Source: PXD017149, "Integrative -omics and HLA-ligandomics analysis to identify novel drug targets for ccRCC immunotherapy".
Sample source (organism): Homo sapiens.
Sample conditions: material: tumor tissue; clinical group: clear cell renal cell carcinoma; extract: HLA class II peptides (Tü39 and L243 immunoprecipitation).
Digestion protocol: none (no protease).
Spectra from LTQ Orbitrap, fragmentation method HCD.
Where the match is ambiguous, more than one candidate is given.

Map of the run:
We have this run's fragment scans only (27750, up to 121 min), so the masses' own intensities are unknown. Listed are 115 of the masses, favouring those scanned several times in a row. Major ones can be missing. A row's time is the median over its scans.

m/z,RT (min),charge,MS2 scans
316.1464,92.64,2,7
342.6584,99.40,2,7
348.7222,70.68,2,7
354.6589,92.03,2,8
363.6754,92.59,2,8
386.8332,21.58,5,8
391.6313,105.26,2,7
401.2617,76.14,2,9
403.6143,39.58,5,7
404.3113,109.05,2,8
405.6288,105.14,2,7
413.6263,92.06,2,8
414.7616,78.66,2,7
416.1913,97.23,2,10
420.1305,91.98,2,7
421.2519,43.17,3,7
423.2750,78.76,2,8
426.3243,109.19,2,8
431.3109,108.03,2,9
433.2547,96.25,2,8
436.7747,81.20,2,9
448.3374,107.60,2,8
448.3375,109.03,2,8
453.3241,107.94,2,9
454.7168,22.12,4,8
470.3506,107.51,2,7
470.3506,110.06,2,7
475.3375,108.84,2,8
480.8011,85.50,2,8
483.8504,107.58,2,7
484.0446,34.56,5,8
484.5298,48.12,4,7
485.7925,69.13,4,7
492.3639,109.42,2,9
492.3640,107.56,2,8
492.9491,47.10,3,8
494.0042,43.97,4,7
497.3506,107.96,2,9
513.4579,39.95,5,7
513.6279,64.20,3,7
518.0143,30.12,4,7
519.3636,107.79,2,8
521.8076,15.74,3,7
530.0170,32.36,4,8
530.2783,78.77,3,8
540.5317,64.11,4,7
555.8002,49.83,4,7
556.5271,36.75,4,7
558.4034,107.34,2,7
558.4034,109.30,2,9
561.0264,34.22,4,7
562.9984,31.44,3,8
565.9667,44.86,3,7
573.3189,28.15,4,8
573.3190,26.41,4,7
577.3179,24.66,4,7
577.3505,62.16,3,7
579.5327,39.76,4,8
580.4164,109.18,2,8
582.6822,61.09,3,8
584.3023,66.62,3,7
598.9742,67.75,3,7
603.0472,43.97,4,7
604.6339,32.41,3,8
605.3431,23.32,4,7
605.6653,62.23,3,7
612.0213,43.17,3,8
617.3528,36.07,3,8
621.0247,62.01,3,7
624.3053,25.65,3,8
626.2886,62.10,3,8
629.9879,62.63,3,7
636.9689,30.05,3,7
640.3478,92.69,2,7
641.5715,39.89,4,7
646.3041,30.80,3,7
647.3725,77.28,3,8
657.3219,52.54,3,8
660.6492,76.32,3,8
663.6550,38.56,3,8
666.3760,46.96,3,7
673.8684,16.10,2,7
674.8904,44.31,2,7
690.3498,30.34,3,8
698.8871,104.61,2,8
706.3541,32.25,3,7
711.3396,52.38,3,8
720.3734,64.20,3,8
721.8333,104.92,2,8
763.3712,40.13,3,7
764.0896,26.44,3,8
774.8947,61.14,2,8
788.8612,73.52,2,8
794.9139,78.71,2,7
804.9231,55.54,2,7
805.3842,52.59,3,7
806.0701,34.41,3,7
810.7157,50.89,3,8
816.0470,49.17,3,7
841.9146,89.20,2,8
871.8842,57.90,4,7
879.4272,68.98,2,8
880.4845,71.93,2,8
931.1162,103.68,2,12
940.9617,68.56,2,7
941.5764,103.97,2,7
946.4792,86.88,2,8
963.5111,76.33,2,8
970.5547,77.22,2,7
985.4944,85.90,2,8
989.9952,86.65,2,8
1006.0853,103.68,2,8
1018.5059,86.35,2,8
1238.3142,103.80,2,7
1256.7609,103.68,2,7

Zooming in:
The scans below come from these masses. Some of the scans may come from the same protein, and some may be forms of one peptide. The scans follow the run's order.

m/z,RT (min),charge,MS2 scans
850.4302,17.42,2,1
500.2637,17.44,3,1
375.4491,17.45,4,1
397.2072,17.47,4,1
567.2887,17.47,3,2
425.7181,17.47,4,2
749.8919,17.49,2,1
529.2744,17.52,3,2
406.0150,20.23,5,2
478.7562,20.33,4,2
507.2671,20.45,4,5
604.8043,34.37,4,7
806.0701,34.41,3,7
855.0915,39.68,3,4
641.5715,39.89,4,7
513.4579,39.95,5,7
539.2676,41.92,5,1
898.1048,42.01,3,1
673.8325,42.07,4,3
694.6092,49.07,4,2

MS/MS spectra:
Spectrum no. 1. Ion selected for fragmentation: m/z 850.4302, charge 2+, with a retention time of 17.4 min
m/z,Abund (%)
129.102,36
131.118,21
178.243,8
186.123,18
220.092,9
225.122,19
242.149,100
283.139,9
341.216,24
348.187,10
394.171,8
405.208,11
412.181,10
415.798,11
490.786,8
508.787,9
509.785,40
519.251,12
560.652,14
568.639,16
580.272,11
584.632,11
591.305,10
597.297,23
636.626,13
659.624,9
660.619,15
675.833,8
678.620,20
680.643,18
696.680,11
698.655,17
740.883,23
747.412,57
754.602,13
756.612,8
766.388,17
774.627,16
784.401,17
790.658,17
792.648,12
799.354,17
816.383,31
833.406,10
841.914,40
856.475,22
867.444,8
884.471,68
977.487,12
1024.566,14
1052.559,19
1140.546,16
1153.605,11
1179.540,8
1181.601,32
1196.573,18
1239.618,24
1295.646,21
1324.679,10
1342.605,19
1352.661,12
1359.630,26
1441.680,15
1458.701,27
Assignment: IQVYSRHPAENGKSN [almost certain]
Fragment matches: 220.092 (y2+); 348.187 (y3+); 405.208 (y4+); 519.251 (y5+); 816.383 (y8+); 1196.573 (y11+); 1359.630 (y12+); 1458.701 (y13+); 242.149 (b2+); 341.216 (b3+); 747.412 (b6+); 884.471 (b7+); 1052.559 (b9+); 1181.601 (b10+); 1295.646 (b11+); 1352.661 (b12+); 740.883 (b13++); 784.401 (b14++); 799.354 (y8-NH3+); 1179.540 (y11-NH3+); 1342.605 (y12-NH3+); 1441.680 (y13-NH3+); 225.122 (b2-NH3+); 867.444 (b7-NH3+); 856.475 (a7+); 1024.566 (a9+); 1153.605 (a10+); 1324.679 (a12+); 841.914 (precursor-NH3++); 186.123 (int. GK); 412.181 (int. PAEN); 597.297 (int. PAENGK)

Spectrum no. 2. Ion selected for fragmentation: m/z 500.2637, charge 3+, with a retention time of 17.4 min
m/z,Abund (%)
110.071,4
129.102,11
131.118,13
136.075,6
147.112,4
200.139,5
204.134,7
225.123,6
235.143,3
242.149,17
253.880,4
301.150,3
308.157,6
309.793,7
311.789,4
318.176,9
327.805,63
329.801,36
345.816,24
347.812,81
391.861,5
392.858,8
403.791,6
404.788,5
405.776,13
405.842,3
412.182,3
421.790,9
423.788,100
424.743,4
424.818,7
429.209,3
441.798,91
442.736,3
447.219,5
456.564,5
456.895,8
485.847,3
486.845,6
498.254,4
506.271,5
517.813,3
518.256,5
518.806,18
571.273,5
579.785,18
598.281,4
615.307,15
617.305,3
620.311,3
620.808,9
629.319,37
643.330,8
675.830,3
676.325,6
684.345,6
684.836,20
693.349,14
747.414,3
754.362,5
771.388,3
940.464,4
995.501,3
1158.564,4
Relative to scan 1, the neutral mass is about 201.08 Da lighter. The peaks in common include that scan's b2+ and b6+. Shifted by that mass: scan 1's y3+ to 147.112 (y1+ here), y4+ to 204.134 (y2+ here), y5+ to 318.176 (y3+ here), y8+ to 615.307 (y6+ here), y11+ to 995.501 (y9+ here).
Assignment: IQVYSRHPAENGK [almost certain]
Fragment matches: 147.112 (y1+); 204.134 (y2+); 318.176 (y3+); 447.219 (y4+); 518.256 (y5+); 615.307 (y6+); 308.157 (y6++); 995.501 (y9+); 498.254 (y9++); 1158.564 (y10+); 579.785 (y10++); 629.319 (y11++); 693.349 (y12++); 242.149 (b2+); 747.414 (b6+); 442.736 (b7++); 129.102 (y1-H2O+); 301.150 (y3-NH3+); 429.209 (y4-H2O+); 598.281 (y6-NH3+); 571.273 (y10-NH3++); 620.311 (y11-H2O++); 620.808 (y11-NH3++); 684.345 (y12-H2O++); 684.836 (y12-NH3++); 225.123 (b2-NH3+); 412.182 (int. PAEN); 506.271 (int. VYSR); 110.071 (immonium H); 136.075 (immonium Y)

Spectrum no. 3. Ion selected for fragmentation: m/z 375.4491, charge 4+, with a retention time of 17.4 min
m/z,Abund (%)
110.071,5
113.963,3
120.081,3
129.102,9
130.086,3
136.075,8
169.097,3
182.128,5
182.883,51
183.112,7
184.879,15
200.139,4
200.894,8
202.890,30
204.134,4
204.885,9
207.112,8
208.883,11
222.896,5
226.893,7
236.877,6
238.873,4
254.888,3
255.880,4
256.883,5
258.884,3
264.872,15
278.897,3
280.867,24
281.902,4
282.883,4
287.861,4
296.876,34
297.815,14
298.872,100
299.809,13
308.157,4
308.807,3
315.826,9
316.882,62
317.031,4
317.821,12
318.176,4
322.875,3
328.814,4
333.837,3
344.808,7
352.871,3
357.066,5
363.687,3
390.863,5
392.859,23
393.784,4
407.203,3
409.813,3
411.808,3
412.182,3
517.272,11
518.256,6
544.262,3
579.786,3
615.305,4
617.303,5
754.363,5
Same neutral mass as scan 2, at another charge and at about the same time. The peaks in common include scan 2's y2+, y3+, y5+, y6+, y6++ and y10++.
Assignment: IQVYSRHPAENGK [highly likely]
Fragment matches: 204.134 (y2+); 318.176 (y3+); 518.256 (y5+); 615.305 (y6+); 308.157 (y6++); 579.786 (y10++); 129.102 (y1-H2O+); 130.086 (y1-NH3+); 110.071 (immonium H); 136.075 (immonium Y)

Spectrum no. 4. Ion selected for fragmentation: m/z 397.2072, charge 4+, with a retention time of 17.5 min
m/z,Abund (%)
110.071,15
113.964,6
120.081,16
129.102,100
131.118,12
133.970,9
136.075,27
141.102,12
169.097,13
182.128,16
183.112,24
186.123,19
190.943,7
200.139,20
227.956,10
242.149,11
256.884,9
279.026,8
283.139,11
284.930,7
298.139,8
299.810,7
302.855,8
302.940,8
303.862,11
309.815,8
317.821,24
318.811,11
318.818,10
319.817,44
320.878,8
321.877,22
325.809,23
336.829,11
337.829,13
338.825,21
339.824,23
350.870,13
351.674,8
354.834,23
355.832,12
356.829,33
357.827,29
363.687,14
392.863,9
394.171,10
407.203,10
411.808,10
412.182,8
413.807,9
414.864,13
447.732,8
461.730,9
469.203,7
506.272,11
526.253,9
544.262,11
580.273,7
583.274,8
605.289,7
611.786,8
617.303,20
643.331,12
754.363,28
Against scan 2, this peptide measures about 87.03 Da heavier. Shared peaks include that scan's b2+. Moved by the same mass, divided by the ion's charge: that scan's y5+ to 605.289 (y6+ here), y6++ to 351.674 (y7++ here).
Assignment: IQVYSRHPAENGKS [about even]
Fragment matches: 605.289 (y6+); 351.674 (y7++); 242.149 (b2+); 110.071 (immonium H); 136.075 (immonium Y)

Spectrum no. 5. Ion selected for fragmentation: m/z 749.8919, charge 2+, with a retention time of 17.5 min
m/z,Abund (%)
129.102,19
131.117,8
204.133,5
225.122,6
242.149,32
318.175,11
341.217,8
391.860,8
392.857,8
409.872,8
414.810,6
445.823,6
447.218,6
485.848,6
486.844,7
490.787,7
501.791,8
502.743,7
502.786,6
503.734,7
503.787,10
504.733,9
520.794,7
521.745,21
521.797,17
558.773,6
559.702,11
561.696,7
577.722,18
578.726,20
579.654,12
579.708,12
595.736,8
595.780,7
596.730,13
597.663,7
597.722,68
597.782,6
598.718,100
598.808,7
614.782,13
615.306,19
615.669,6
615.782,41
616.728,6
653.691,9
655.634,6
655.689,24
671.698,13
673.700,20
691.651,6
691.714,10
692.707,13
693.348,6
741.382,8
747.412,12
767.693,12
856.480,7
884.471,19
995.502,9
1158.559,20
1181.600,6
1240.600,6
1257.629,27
The same neutral mass as scan 2, in a different charge state and at about the same time. Recurring here: scan 2's b6+, y2+, y3+, y4+, y6+, y9+, y10+ and y12++.
Assignment: IQVYSRHPAENGK [almost certain]
Fragment matches: 204.133 (y2+); 318.175 (y3+); 447.218 (y4+); 615.306 (y6+); 995.502 (y9+); 1158.559 (y10+); 1257.629 (y11+); 693.348 (y12++); 242.149 (b2+); 341.217 (b3+); 747.412 (b6+); 884.471 (b7+); 1181.600 (b10+); 129.102 (y1-H2O+); 1240.600 (y11-NH3+); 225.122 (b2-NH3+); 856.480 (a7+); 741.382 (precursor-NH3++)

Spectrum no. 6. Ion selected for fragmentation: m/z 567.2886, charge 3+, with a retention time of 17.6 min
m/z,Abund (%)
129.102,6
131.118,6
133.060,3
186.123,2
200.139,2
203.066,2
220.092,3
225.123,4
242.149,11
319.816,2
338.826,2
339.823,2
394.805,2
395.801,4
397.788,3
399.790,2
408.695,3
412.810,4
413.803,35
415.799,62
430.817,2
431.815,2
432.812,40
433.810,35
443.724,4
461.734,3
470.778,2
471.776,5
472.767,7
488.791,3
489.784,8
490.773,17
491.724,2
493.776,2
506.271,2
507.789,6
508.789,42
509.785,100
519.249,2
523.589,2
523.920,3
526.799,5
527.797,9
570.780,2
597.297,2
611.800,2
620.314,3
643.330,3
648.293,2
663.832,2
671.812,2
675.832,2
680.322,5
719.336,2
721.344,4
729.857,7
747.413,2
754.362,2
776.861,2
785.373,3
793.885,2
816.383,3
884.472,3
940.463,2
The same neutral mass as scan 1, in a different charge state and at about the same time. The peaks in common include scan 1's b2+, b6+, b7+, y2+, y5+ and y8+.
Assignment: IQVYSRHPAENGKSN [highly likely]
Fragment matches: 133.060 (y1+); 220.092 (y2+); 519.249 (y5+); 648.293 (y6+); 719.336 (y7+); 816.383 (y8+); 408.695 (y8++); 680.322 (y12++); 729.857 (y13++); 793.885 (y14++); 242.149 (b2+); 747.413 (b6+); 884.472 (b7+); 203.066 (y2-NH3+); 671.812 (y12-NH3++); 721.344 (y13-NH3++); 785.373 (y14-NH3++); 225.123 (b2-NH3+)

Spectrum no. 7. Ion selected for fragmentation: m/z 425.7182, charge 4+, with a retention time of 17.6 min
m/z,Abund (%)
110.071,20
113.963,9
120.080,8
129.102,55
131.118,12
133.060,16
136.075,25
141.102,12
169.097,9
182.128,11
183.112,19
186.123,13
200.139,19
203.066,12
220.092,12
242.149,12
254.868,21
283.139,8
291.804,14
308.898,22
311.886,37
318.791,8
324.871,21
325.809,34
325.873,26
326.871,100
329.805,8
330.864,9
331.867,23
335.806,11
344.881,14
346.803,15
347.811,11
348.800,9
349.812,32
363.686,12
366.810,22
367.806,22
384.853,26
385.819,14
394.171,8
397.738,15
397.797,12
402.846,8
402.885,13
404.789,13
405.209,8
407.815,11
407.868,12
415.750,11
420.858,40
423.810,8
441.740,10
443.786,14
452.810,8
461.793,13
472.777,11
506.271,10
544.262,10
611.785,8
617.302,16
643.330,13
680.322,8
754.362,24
Same neutral mass as scan 6, at another charge and at about the same time. The peaks in common include that scan's b2+, y1+, y2+ and y12++.
Assignment: IQVYSRHPAENGKSN [highly likely]
Fragment matches: 133.060 (y1+); 220.092 (y2+); 405.209 (y4+); 680.322 (y12++); 242.149 (b2+); 203.066 (y2-NH3+); 110.071 (immonium H); 136.075 (immonium Y)

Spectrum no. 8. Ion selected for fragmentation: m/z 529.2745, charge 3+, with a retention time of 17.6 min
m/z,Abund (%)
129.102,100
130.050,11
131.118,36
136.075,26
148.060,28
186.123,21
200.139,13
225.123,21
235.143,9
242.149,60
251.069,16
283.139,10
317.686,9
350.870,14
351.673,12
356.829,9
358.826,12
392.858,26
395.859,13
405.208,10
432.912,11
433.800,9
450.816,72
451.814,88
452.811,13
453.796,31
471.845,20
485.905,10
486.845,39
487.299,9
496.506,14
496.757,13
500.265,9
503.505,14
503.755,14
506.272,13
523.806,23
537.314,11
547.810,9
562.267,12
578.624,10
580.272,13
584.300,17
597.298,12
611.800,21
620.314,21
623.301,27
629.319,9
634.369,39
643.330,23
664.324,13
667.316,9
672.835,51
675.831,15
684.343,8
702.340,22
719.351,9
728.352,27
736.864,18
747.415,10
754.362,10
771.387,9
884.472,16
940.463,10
Relative to scan 2, this peptide measures about 87.03 Da heavier. Recurring here: scan 2's b2+ and b6+. Shifted by that mass, divided by the ion's charge: that scan's y3+ to 405.208 (y4+ here), y6+ to 702.340 (y7+ here), y6++ to 351.673 (y7++ here), y10++ to 623.301 (y11++ here), y11++ to 672.835 (y12++ here).
Assignment: IQVYSRHPAENGKS [highly likely]
Fragment matches: 405.208 (y4+); 702.340 (y7+); 351.673 (y7++); 623.301 (y11++); 672.835 (y12++); 736.864 (y13++); 242.149 (b2+); 747.415 (b6+); 884.472 (b7+); 664.324 (y12-NH3++); 728.352 (y13-NH3++); 225.123 (b2-NH3+); 506.272 (int. VYSR); 597.298 (int. PAENGK); 136.075 (immonium Y)

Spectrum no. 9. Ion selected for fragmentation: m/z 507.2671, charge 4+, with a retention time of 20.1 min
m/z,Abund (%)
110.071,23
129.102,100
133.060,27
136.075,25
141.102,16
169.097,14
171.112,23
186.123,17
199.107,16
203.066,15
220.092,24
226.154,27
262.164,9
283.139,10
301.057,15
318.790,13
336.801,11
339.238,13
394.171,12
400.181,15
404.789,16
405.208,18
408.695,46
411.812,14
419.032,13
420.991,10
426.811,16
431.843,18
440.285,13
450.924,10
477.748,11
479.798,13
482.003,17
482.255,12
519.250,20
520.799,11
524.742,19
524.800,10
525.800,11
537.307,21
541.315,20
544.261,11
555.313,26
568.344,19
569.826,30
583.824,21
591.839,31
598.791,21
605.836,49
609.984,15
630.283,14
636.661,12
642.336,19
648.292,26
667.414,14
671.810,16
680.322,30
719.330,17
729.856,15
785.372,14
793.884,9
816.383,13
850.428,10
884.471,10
Relative to scan 1, the neutral mass is about 326.19 Da heavier. Shared peaks include scan 1's y2+, y4+, y5+ and y8+. Shifted by that mass: scan 1's b2+ to 568.344 (b5+ here), b3+ to 667.414 (b6+ here).
Assignment: TPKIQVYSRHPAENGKSN [almost certain]
Fragment matches: 133.060 (y1+); 220.092 (y2+); 405.208 (y4+); 519.250 (y5+); 648.292 (y6+); 719.330 (y7+); 816.383 (y8+); 408.695 (y8++); 598.791 (y11++); 680.322 (y12++); 729.856 (y13++); 793.884 (y14++); 850.428 (y15++); 609.984 (y16+++); 642.336 (y17+++); 482.003 (y17++++); 199.107 (b2+); 440.285 (b4+); 568.344 (b5+); 667.414 (b6+); 537.307 (b9++); 605.836 (b10++); 203.066 (y2-NH3+); 630.283 (y6-H2O+); 400.181 (y8-NH3++); 671.810 (y12-NH3++); 785.372 (y14-NH3++); 171.112 (a2+); 141.102 (int. PA-CO); 169.097 (int. PA); 186.123 (int. GK); 226.154 (int. PK); 339.238 (int. PKI); 544.261 (int. YSRH); 110.071 (immonium H); 136.075 (immonium Y); 482.255 (y17++++ isotope)

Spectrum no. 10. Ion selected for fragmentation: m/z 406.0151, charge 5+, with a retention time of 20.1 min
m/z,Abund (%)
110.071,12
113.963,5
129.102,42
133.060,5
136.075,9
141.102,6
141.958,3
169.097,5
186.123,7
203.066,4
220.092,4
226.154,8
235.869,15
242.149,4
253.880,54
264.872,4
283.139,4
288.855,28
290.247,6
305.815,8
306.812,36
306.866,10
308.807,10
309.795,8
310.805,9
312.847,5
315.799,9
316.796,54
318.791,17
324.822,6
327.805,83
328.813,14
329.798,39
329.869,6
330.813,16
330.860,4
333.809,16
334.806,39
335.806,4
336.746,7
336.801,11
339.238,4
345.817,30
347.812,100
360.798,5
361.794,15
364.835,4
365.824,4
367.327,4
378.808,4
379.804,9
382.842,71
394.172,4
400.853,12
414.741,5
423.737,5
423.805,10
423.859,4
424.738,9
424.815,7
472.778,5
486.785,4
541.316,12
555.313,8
Assignment: TPKIQVYSRHPAENGKSN [about even]
Fragment matches: 133.060 (y1+); 220.092 (y2+); 203.066 (y2-NH3+); 110.071 (immonium H); 136.075 (immonium Y)

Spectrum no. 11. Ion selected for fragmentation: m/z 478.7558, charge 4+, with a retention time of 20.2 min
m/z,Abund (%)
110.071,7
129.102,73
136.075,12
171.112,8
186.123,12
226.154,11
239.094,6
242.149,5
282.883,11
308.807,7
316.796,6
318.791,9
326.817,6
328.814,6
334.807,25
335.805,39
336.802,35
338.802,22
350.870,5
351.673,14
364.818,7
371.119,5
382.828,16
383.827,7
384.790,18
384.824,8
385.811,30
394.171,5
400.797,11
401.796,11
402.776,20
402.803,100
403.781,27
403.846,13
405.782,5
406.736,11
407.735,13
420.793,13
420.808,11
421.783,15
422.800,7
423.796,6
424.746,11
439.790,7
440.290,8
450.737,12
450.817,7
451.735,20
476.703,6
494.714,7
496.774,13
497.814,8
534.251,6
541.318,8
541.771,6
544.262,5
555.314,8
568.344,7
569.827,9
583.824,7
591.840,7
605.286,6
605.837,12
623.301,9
Against scan 9, the neutral mass is about 114.05 Da lighter. Shared peaks include that scan's b4+, b5+ and b10++. Moved by the same mass, divided by the ion's charge: scan 9's y6+ to 534.251 (y5+ here), y7+ to 605.286 (y6+ here), y8++ to 351.673 (y7++ here), y11++ to 541.771 (y10++ here), y12++ to 623.301 (y11++ here).
Assignment: TPKIQVYSRHPAENGKS [highly likely]
Fragment matches: 534.251 (y5+); 605.286 (y6+); 351.673 (y7++); 541.771 (y10++); 623.301 (y11++); 440.290 (b4+); 568.344 (b5+); 605.837 (b10++); 406.736 (b7-H2O++); 171.112 (a2+); 110.071 (immonium H); 136.075 (immonium Y)

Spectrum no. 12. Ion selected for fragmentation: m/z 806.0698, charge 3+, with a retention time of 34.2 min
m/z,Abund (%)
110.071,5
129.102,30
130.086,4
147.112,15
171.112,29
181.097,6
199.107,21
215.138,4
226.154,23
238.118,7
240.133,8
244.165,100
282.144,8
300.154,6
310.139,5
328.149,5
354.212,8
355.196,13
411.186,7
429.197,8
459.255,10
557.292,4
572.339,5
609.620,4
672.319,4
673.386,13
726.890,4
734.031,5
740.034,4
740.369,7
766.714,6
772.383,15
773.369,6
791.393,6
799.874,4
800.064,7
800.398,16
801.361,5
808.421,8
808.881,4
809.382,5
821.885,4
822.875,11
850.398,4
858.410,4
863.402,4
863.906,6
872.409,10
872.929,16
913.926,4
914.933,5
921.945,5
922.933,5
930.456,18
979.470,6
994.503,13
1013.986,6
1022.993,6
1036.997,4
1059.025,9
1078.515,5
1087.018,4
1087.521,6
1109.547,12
Assignment: TPTEKDEYACRVNHVTLSQPK [almost certain]
Fragment matches: 147.112 (y1+); 244.165 (y2+); 459.255 (y4+); 572.339 (y5+); 673.386 (y6+); 726.890 (y13++); 808.421 (y14++); 930.456 (y16++); 994.503 (y17++); 1059.025 (y18++); 1109.547 (y19++); 740.034 (y19+++); 772.383 (y20+++); 199.107 (b2+); 300.154 (b3+); 429.197 (b4+); 557.292 (b5+); 672.319 (b6+); 801.361 (b7+); 822.875 (b14++); 872.409 (b15++); 922.933 (b16++); 979.470 (b17++); 1022.993 (b18++); 1087.018 (b19++); 129.102 (y1-H2O+); 130.086 (y1-NH3+); 226.154 (y2-H2O+); 354.212 (y3-H2O+); 355.196 (y3-NH3+); 921.945 (y16-NH3++); 181.097 (b2-H2O+); 282.144 (b3-H2O+); 411.186 (b4-H2O+); 328.149 (b6-NH3++); 863.402 (b15-H2O++); 913.926 (b16-H2O++); 1013.986 (b18-H2O++); 1078.515 (b19-NH3++); 171.112 (a2+); 773.369 (a7+); 800.064 (precursor-H2O+++); 800.398 (precursor-NH3+++); 215.138 (int. TL); 110.071 (immonium H); 740.369 (y19+++ isotope); 863.906 (b15-H2O++ isotope); 1087.521 (b19++ isotope)

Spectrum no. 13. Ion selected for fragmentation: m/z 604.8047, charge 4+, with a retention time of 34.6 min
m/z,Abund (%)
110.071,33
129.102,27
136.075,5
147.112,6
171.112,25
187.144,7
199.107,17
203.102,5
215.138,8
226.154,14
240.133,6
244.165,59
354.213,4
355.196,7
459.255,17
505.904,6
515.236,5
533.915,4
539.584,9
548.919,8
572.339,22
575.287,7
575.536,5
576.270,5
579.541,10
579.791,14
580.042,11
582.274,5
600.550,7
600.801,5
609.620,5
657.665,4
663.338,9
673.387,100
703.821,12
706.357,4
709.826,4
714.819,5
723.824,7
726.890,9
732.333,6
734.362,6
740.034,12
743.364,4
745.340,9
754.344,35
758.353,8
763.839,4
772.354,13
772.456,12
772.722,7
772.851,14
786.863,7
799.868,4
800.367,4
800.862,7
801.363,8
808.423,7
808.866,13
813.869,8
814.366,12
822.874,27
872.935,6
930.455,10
Same neutral mass as scan 12, at another charge and at about the same time. The peaks in common include scan 12's y2+, y4+, y5+, y6+, y13++, y14++, y16++ and y19+++.
Assignment: TPTEKDEYACRVNHVTLSQPK [almost certain]
Fragment matches: 147.112 (y1+); 244.165 (y2+); 459.255 (y4+); 572.339 (y5+); 673.387 (y6+); 772.456 (y7+); 726.890 (y13++); 808.423 (y14++); 872.935 (y15++); 930.455 (y16++); 663.338 (y17+++); 706.357 (y18+++); 740.034 (y19+++); 579.541 (y20++++); 199.107 (b2+); 801.363 (b7+); 754.344 (b13++); 822.874 (b14++); 548.919 (b14+++); 129.102 (y1-H2O+); 226.154 (y2-H2O+); 354.213 (y3-H2O+); 355.196 (y3-NH3+); 745.340 (b13-H2O++); 813.869 (b14-H2O++); 814.366 (b14-NH3++); 171.112 (a2+); 600.550 (precursor-NH3++++); 187.144 (int. TL-CO); 215.138 (int. TL); 110.071 (immonium H); 136.075 (immonium Y); 579.791 (y20++++ isotope); 580.042 (y20++++ 2nd isotope); 600.801 (precursor-NH3++++ isotope)

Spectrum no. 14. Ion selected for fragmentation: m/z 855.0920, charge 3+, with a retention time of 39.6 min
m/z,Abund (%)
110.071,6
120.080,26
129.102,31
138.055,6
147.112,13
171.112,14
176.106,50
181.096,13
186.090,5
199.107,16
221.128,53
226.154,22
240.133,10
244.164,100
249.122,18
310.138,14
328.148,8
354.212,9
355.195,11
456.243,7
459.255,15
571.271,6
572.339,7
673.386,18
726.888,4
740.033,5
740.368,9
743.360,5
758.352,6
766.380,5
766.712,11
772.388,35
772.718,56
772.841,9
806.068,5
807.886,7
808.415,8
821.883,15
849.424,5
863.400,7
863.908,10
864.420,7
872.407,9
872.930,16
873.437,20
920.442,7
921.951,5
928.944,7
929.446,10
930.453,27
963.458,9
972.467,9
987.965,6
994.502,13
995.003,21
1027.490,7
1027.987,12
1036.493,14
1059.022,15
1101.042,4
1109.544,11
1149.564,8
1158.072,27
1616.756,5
Compared with scan 13, the neutral mass is about 147.06 Da heavier. The peaks in common include that scan's y2+, y4+, y5+, y6+, y13++, y14++, y16++ and y19+++.
Assignment: FTPTEKDEYACRVNHVTLSQPK [almost certain]
Fragment matches: 147.112 (y1+); 244.164 (y2+); 459.255 (y4+); 572.339 (y5+); 673.386 (y6+); 726.888 (y13++); 808.415 (y14++); 930.453 (y16++); 994.502 (y17++); 1059.022 (y18++); 1109.544 (y19++); 740.033 (y19+++); 1158.072 (y20++); 772.388 (y20+++); 806.068 (y21+++); 249.122 (b2+); 129.102 (y1-H2O+); 226.154 (y2-H2O+); 354.212 (y3-H2O+); 355.195 (y3-NH3+); 864.420 (y15-NH3++); 1101.042 (y19-NH3++); 1149.564 (y20-NH3++); 221.128 (a2+); 171.112 (int. TP-CO); 181.096 (int. TP-H2O); 199.107 (int. TP); 310.138 (int. PTE-H2O); 328.148 (int. PTE); 456.243 (int. PTEK); 571.271 (int. PTEKD); 110.071 (immonium H); 120.080 (immonium F); 740.368 (y19+++ isotope); 772.718 (y20+++ isotope); 995.003 (y17++ isotope)

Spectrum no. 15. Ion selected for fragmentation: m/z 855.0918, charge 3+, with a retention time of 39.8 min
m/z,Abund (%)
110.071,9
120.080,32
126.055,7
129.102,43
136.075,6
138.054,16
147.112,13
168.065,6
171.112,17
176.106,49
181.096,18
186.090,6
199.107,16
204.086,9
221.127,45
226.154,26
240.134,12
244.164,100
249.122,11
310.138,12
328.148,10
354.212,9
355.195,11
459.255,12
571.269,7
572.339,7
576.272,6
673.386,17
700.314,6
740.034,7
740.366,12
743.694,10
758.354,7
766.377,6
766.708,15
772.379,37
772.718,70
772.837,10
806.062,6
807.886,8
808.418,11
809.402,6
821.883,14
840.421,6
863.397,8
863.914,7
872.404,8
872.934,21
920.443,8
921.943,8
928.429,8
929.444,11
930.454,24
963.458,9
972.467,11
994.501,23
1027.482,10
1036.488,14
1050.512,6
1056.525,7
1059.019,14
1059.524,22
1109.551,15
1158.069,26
The same precursor as scan 14 and at about the same time. The peaks in common include scan 14's y16++, y17++, y18++, y19++, y19+++, y20++, y20+++ and y21+++.
Assignment: FTPTEKDEYACRVNHVTLSQPK [almost certain]
Fragment matches: 147.112 (y1+); 244.164 (y2+); 459.255 (y4+); 572.339 (y5+); 673.386 (y6+); 808.418 (y14++); 872.934 (y15++); 930.454 (y16++); 994.501 (y17++); 1059.019 (y18++); 1109.551 (y19++); 740.034 (y19+++); 1158.069 (y20++); 772.379 (y20+++); 806.062 (y21+++); 249.122 (b2+); 129.102 (y1-H2O+); 226.154 (y2-H2O+); 354.212 (y3-H2O+); 355.195 (y3-NH3+); 921.943 (y16-NH3++); 1050.512 (y18-NH3++); 221.127 (a2+); 171.112 (int. TP-CO); 181.096 (int. TP-H2O); 199.107 (int. TP); 310.138 (int. PTE-H2O); 328.148 (int. PTE); 571.269 (int. PTEKD); 700.314 (int. PTEKDE); 110.071 (immonium H); 120.080 (immonium F); 136.075 (immonium Y); 740.366 (y19+++ isotope); 772.718 (y20+++ isotope); 1059.524 (y18++ isotope)

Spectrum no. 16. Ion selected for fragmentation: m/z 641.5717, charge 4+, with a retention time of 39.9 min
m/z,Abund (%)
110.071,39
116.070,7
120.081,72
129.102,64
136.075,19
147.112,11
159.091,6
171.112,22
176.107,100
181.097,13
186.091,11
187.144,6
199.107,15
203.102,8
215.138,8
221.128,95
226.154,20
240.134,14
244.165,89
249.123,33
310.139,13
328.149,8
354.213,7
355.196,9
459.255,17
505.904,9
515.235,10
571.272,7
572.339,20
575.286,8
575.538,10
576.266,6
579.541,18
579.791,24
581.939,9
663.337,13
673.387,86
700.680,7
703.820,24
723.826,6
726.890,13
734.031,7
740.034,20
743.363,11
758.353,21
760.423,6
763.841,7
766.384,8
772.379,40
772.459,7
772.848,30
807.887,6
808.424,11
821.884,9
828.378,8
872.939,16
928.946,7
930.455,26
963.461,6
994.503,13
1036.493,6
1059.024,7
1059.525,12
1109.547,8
Same neutral mass as scan 14, at another charge and at about the same time. The peaks in common include scan 14's y13++, y14++, y16++, y17++, y18++, y19++, y19+++ and y20+++.
Assignment: FTPTEKDEYACRVNHVTLSQPK [almost certain]
Fragment matches: 147.112 (y1+); 244.165 (y2+); 459.255 (y4+); 572.339 (y5+); 673.387 (y6+); 772.459 (y7+); 726.890 (y13++); 808.424 (y14++); 872.939 (y15++); 930.455 (y16++); 994.503 (y17++); 663.337 (y17+++); 1059.024 (y18++); 1109.547 (y19++); 740.034 (y19+++); 772.379 (y20+++); 579.541 (y20++++); 249.123 (b2+); 576.266 (b5+); 129.102 (y1-H2O+); 226.154 (y2-H2O+); 354.213 (y3-H2O+); 355.196 (y3-NH3+); 221.128 (a2+); 171.112 (int. TP-CO); 181.097 (int. TP-H2O); 187.144 (int. TL-CO); 199.107 (int. TP); 215.138 (int. TL); 310.139 (int. PTE-H2O); 328.149 (int. PTE); 571.272 (int. PTEKD); 110.071 (immonium H); 120.081 (immonium F); 136.075 (immonium Y); 579.791 (y20++++ isotope); 1059.525 (y18++ isotope)

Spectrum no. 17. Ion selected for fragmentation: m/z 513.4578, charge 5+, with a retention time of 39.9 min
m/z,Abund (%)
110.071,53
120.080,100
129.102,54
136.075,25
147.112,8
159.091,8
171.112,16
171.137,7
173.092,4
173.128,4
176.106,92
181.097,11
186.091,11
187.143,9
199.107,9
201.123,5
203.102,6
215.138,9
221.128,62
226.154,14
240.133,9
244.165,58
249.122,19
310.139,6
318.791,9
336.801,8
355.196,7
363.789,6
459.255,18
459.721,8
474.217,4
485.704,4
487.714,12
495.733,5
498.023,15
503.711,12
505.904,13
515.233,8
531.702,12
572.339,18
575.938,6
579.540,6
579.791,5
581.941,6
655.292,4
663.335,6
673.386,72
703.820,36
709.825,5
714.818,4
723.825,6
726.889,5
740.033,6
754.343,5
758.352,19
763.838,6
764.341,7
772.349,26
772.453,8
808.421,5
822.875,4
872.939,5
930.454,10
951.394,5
Same neutral mass as scan 15, in a different charge state and at about the same time. The peaks in common include scan 15's y2+, y4+, y5+, y6+, y14++, y15++, y16++ and y19+++.
Assignment: FTPTEKDEYACRVNHVTLSQPK [almost certain]
Fragment matches: 147.112 (y1+); 244.165 (y2+); 459.255 (y4+); 572.339 (y5+); 673.386 (y6+); 772.453 (y7+); 726.889 (y13++); 808.421 (y14++); 872.939 (y15++); 930.454 (y16++); 663.335 (y17+++); 740.033 (y19+++); 249.122 (b2+); 129.102 (y1-H2O+); 226.154 (y2-H2O+); 355.196 (y3-NH3+); 221.128 (a2+); 171.112 (int. TP-CO); 173.128 (int. VT-CO); 181.097 (int. TP-H2O); 187.143 (int. TL-CO); 199.107 (int. TP); 201.123 (int. VT); 215.138 (int. TL); 474.217 (int. TEKD); 110.071 (immonium H); 120.080 (immonium F); 136.075 (immonium Y)

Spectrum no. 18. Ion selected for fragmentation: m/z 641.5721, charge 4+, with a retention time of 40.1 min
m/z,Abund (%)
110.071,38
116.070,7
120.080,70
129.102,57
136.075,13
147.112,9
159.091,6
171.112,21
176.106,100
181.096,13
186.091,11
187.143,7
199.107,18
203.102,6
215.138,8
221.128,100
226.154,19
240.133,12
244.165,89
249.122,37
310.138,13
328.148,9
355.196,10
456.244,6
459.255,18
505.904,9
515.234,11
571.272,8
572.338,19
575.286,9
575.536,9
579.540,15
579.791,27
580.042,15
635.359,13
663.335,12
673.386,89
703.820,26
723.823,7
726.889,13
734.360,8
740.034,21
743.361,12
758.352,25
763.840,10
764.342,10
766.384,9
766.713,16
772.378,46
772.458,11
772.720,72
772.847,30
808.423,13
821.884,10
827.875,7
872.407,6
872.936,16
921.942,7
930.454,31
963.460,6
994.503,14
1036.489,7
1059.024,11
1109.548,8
The same precursor as scan 16 and at about the same time. Recurring here: that scan's y16++, y17++, y17+++, y18++, y19++, y19+++, y20+++ and y20++++.
Assignment: FTPTEKDEYACRVNHVTLSQPK [almost certain]
Fragment matches: 147.112 (y1+); 244.165 (y2+); 459.255 (y4+); 572.338 (y5+); 673.386 (y6+); 772.458 (y7+); 726.889 (y13++); 808.423 (y14++); 872.936 (y15++); 930.454 (y16++); 994.503 (y17++); 663.335 (y17+++); 1059.024 (y18++); 1109.548 (y19++); 740.034 (y19+++); 772.378 (y20+++); 579.540 (y20++++); 249.122 (b2+); 827.875 (b14++); 129.102 (y1-H2O+); 226.154 (y2-H2O+); 355.196 (y3-NH3+); 921.942 (y16-NH3++); 221.128 (a2+); 171.112 (int. TP-CO); 181.096 (int. TP-H2O); 187.143 (int. TL-CO); 199.107 (int. TP); 215.138 (int. TL); 310.138 (int. PTE-H2O); 328.148 (int. PTE); 456.244 (int. PTEK); 571.272 (int. PTEKD); 110.071 (immonium H); 120.080 (immonium F); 136.075 (immonium Y); 579.791 (y20++++ isotope); 580.042 (y20++++ 2nd isotope); 772.720 (y20+++ isotope)

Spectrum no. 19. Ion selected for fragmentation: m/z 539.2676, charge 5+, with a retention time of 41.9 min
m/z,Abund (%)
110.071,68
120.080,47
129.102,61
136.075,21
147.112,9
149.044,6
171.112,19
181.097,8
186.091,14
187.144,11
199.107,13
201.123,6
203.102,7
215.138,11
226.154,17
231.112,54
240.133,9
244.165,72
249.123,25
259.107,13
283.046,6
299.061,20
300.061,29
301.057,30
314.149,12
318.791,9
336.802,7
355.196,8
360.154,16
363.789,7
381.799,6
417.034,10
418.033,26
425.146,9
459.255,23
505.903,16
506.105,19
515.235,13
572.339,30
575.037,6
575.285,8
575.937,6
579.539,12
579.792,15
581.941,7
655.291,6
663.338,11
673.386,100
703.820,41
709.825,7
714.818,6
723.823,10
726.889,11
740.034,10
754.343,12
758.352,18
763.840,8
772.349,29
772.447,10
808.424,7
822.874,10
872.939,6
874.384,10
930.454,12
Compared with scan 18, this peptide measures about 129.04 Da heavier. Recurring here: that scan's y6+, y7+, y13++, y14++, y15++, y16++, y17+++ and y19+++.
Assignment: EFTPTEKDEYACRVNHVTLSQPK [almost certain]
Fragment matches: 147.112 (y1+); 244.165 (y2+); 459.255 (y4+); 572.339 (y5+); 673.386 (y6+); 772.447 (y7+); 726.889 (y13++); 808.424 (y14++); 872.939 (y15++); 930.454 (y16++); 663.338 (y17+++); 740.034 (y19+++); 129.102 (y1-H2O+); 226.154 (y2-H2O+); 355.196 (y3-NH3+); 259.107 (b2-H2O+); 360.154 (b3-H2O+); 249.123 (a2+); 171.112 (int. TP-CO); 181.097 (int. TP-H2O); 187.144 (int. TL-CO); 199.107 (int. TP); 201.123 (int. VT); 215.138 (int. TL); 110.071 (immonium H); 120.080 (immonium F); 136.075 (immonium Y)

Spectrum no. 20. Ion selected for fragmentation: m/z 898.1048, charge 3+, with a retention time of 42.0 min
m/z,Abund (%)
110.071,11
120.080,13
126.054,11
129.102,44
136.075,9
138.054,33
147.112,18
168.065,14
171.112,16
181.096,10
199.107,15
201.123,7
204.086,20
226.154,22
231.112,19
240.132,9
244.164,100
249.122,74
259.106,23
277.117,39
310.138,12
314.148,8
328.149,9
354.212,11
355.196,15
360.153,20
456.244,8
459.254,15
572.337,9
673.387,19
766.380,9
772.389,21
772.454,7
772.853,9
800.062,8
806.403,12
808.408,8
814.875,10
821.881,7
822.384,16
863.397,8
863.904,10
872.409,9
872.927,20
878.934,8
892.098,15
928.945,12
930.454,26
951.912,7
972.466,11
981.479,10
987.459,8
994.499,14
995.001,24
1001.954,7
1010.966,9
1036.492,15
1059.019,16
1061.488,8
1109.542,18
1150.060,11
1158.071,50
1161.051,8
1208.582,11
The same neutral mass as scan 19, at another charge and at about the same time. Recurring here: scan 19's y1+, y2+, y4+, y5+, y6+, y7+ and y16++.
Assignment: EFTPTEKDEYACRVNHVTLSQPK [almost certain]
Fragment matches: 147.112 (y1+); 244.164 (y2+); 459.254 (y4+); 572.337 (y5+); 673.387 (y6+); 772.454 (y7+); 930.454 (y16++); 994.499 (y17++); 1059.019 (y18++); 1109.542 (y19++); 1158.071 (y20++); 277.117 (b2+); 1161.051 (b20++); 129.102 (y1-H2O+); 226.154 (y2-H2O+); 354.212 (y3-H2O+); 355.196 (y3-NH3+); 259.106 (b2-H2O+); 360.153 (b3-H2O+); 951.912 (b16-H2O++); 1001.954 (b17-NH3++); 249.122 (a2+); 892.098 (precursor-H2O+++); 171.112 (int. TP-CO); 181.096 (int. TP-H2O); 199.107 (int. TP); 201.123 (int. VT); 310.138 (int. PTE-H2O); 328.149 (int. PTE); 456.244 (int. PTEK); 110.071 (immonium H); 120.080 (immonium F); 136.075 (immonium Y); 995.001 (y17++ isotope)

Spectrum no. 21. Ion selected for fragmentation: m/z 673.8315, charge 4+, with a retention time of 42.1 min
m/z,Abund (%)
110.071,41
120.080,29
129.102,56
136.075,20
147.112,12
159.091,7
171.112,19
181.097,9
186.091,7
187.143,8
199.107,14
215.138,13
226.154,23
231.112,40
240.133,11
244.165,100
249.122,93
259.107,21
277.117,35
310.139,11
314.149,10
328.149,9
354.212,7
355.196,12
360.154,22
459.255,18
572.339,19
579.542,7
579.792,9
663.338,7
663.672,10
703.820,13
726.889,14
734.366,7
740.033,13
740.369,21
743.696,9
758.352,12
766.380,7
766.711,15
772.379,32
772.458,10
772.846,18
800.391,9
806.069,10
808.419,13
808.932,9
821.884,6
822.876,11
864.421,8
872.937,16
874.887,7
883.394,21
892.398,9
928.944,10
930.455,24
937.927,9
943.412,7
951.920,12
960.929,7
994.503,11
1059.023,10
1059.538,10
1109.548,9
Same neutral mass as scan 20, in a different charge state and at about the same time. Recurring here: scan 20's y2+, y4+, y5+, y7+, y16++, y17++, y18++ and y19++.
Assignment: EFTPTEKDEYACRVNHVTLSQPK [almost certain]
Fragment matches: 147.112 (y1+); 244.165 (y2+); 459.255 (y4+); 572.339 (y5+); 772.458 (y7+); 726.889 (y13++); 808.419 (y14++); 872.937 (y15++); 930.455 (y16++); 994.503 (y17++); 663.338 (y17+++); 1059.023 (y18++); 1109.548 (y19++); 740.033 (y19+++); 772.379 (y20+++); 579.542 (y20++++); 806.069 (y21+++); 277.117 (b2+); 892.398 (b15++); 960.929 (b16++); 129.102 (y1-H2O+); 226.154 (y2-H2O+); 354.212 (y3-H2O+); 355.196 (y3-NH3+); 864.421 (y15-NH3++); 259.107 (b2-H2O+); 360.154 (b3-H2O+); 883.394 (b15-H2O++); 951.920 (b16-H2O++); 249.122 (a2+); 171.112 (int. TP-CO); 181.097 (int. TP-H2O); 187.143 (int. TL-CO); 199.107 (int. TP); 215.138 (int. TL); 310.139 (int. PTE-H2O); 328.149 (int. PTE); 110.071 (immonium H); 120.080 (immonium F); 136.075 (immonium Y); 579.792 (y20++++ isotope); 663.672 (y17+++ isotope); 740.369 (y19+++ isotope)

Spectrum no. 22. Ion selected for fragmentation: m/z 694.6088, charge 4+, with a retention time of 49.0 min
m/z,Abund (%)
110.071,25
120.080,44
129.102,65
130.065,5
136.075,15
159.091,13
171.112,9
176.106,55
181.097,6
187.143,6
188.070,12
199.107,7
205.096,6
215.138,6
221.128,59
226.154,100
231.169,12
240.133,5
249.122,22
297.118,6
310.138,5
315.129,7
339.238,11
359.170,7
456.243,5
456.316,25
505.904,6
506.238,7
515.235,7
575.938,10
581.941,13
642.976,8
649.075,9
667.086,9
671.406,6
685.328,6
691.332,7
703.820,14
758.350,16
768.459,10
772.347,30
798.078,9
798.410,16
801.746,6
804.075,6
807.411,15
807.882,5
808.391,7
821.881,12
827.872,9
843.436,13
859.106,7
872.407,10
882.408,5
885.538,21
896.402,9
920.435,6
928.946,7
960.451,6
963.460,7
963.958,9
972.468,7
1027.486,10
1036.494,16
Compared with scan 18, this peptide measures about 212.15 Da heavier. Shared peaks include scan 18's b2+ and b14++. Shifted by that mass: scan 18's y2+ to 456.316 (y4+ here), y4+ to 671.406 (y6+ here), y6+ to 885.538 (y8+ here).
Assignment: FTPTEKDEYACRVNHVTLSQPKIV [highly likely]
Fragment matches: 231.169 (y2+); 456.316 (y4+); 671.406 (y6+); 885.538 (y8+); 249.122 (b2+); 827.872 (b14++); 896.402 (b15++); 221.128 (a2+); 339.238 (int. PKI); 456.243 (int. PTEK); 110.071 (immonium H); 120.080 (immonium F); 136.075 (immonium Y)

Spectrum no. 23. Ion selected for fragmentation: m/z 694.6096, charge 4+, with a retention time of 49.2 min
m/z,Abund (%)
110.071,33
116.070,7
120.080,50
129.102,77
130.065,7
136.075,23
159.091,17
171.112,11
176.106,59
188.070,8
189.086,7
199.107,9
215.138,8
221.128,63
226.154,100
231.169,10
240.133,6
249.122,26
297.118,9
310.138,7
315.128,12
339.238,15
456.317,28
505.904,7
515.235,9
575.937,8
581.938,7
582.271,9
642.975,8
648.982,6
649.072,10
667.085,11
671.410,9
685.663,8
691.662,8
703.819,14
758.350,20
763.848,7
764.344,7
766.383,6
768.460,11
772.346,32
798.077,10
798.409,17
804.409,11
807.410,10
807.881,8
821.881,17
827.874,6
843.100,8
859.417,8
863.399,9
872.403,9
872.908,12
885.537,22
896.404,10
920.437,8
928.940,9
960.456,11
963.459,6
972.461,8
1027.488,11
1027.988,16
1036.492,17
The same precursor as scan 22 and at about the same time. Shared peaks include scan 22's b2+, b14++, b15++, y2+, y4+, y6+ and y8+.
Assignment: FTPTEKDEYACRVNHVTLSQPKIV [highly likely]
Fragment matches: 231.169 (y2+); 456.317 (y4+); 671.410 (y6+); 885.537 (y8+); 843.100 (y22+++); 249.122 (b2+); 827.874 (b14++); 896.404 (b15++); 221.128 (a2+); 339.238 (int. PKI); 110.071 (immonium H); 120.080 (immonium F); 136.075 (immonium Y)

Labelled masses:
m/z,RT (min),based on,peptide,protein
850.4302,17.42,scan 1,IQVYSRHPAENGKSN,B2M
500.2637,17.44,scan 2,IQVYSRHPAENGK,B2M
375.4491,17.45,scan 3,IQVYSRHPAENGK,B2M
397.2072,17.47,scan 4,IQVYSRHPAENGKS (uncertain),"B2M, if the peptide is right"
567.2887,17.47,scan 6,IQVYSRHPAENGKSN,B2M
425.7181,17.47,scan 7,IQVYSRHPAENGKSN,B2M
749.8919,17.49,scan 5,IQVYSRHPAENGK,B2M
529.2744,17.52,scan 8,IQVYSRHPAENGKS,B2M
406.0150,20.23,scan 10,TPKIQVYSRHPAENGKSN (uncertain),"B2M, if the peptide is right"
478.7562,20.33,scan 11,TPKIQVYSRHPAENGKS,B2M
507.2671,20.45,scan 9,TPKIQVYSRHPAENGKSN,B2M
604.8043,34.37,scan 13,TPTEKDEYACRVNHVTLSQPK,B2M
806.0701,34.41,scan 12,TPTEKDEYACRVNHVTLSQPK,B2M
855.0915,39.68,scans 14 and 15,FTPTEKDEYACRVNHVTLSQPK,B2M
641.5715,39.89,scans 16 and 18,FTPTEKDEYACRVNHVTLSQPK,B2M
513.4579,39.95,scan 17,FTPTEKDEYACRVNHVTLSQPK,B2M
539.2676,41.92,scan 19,EFTPTEKDEYACRVNHVTLSQPK,B2M
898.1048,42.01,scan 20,EFTPTEKDEYACRVNHVTLSQPK,B2M
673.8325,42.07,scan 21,EFTPTEKDEYACRVNHVTLSQPK,B2M
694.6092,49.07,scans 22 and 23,FTPTEKDEYACRVNHVTLSQPKIV,B2M

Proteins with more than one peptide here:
- Scans 1, 2, 3, 5, 6, 7, 8, 9, 11, 12, 13, 14, 15, 16, 17, 18, 19, 20, 21, 22 and 23: 9 peptides of Beta-2-microglobulin (B2M, P61769). These scans cover residues 24-41 and 89-113 of its 119 residues. Scans 4 and 10 may belong here too.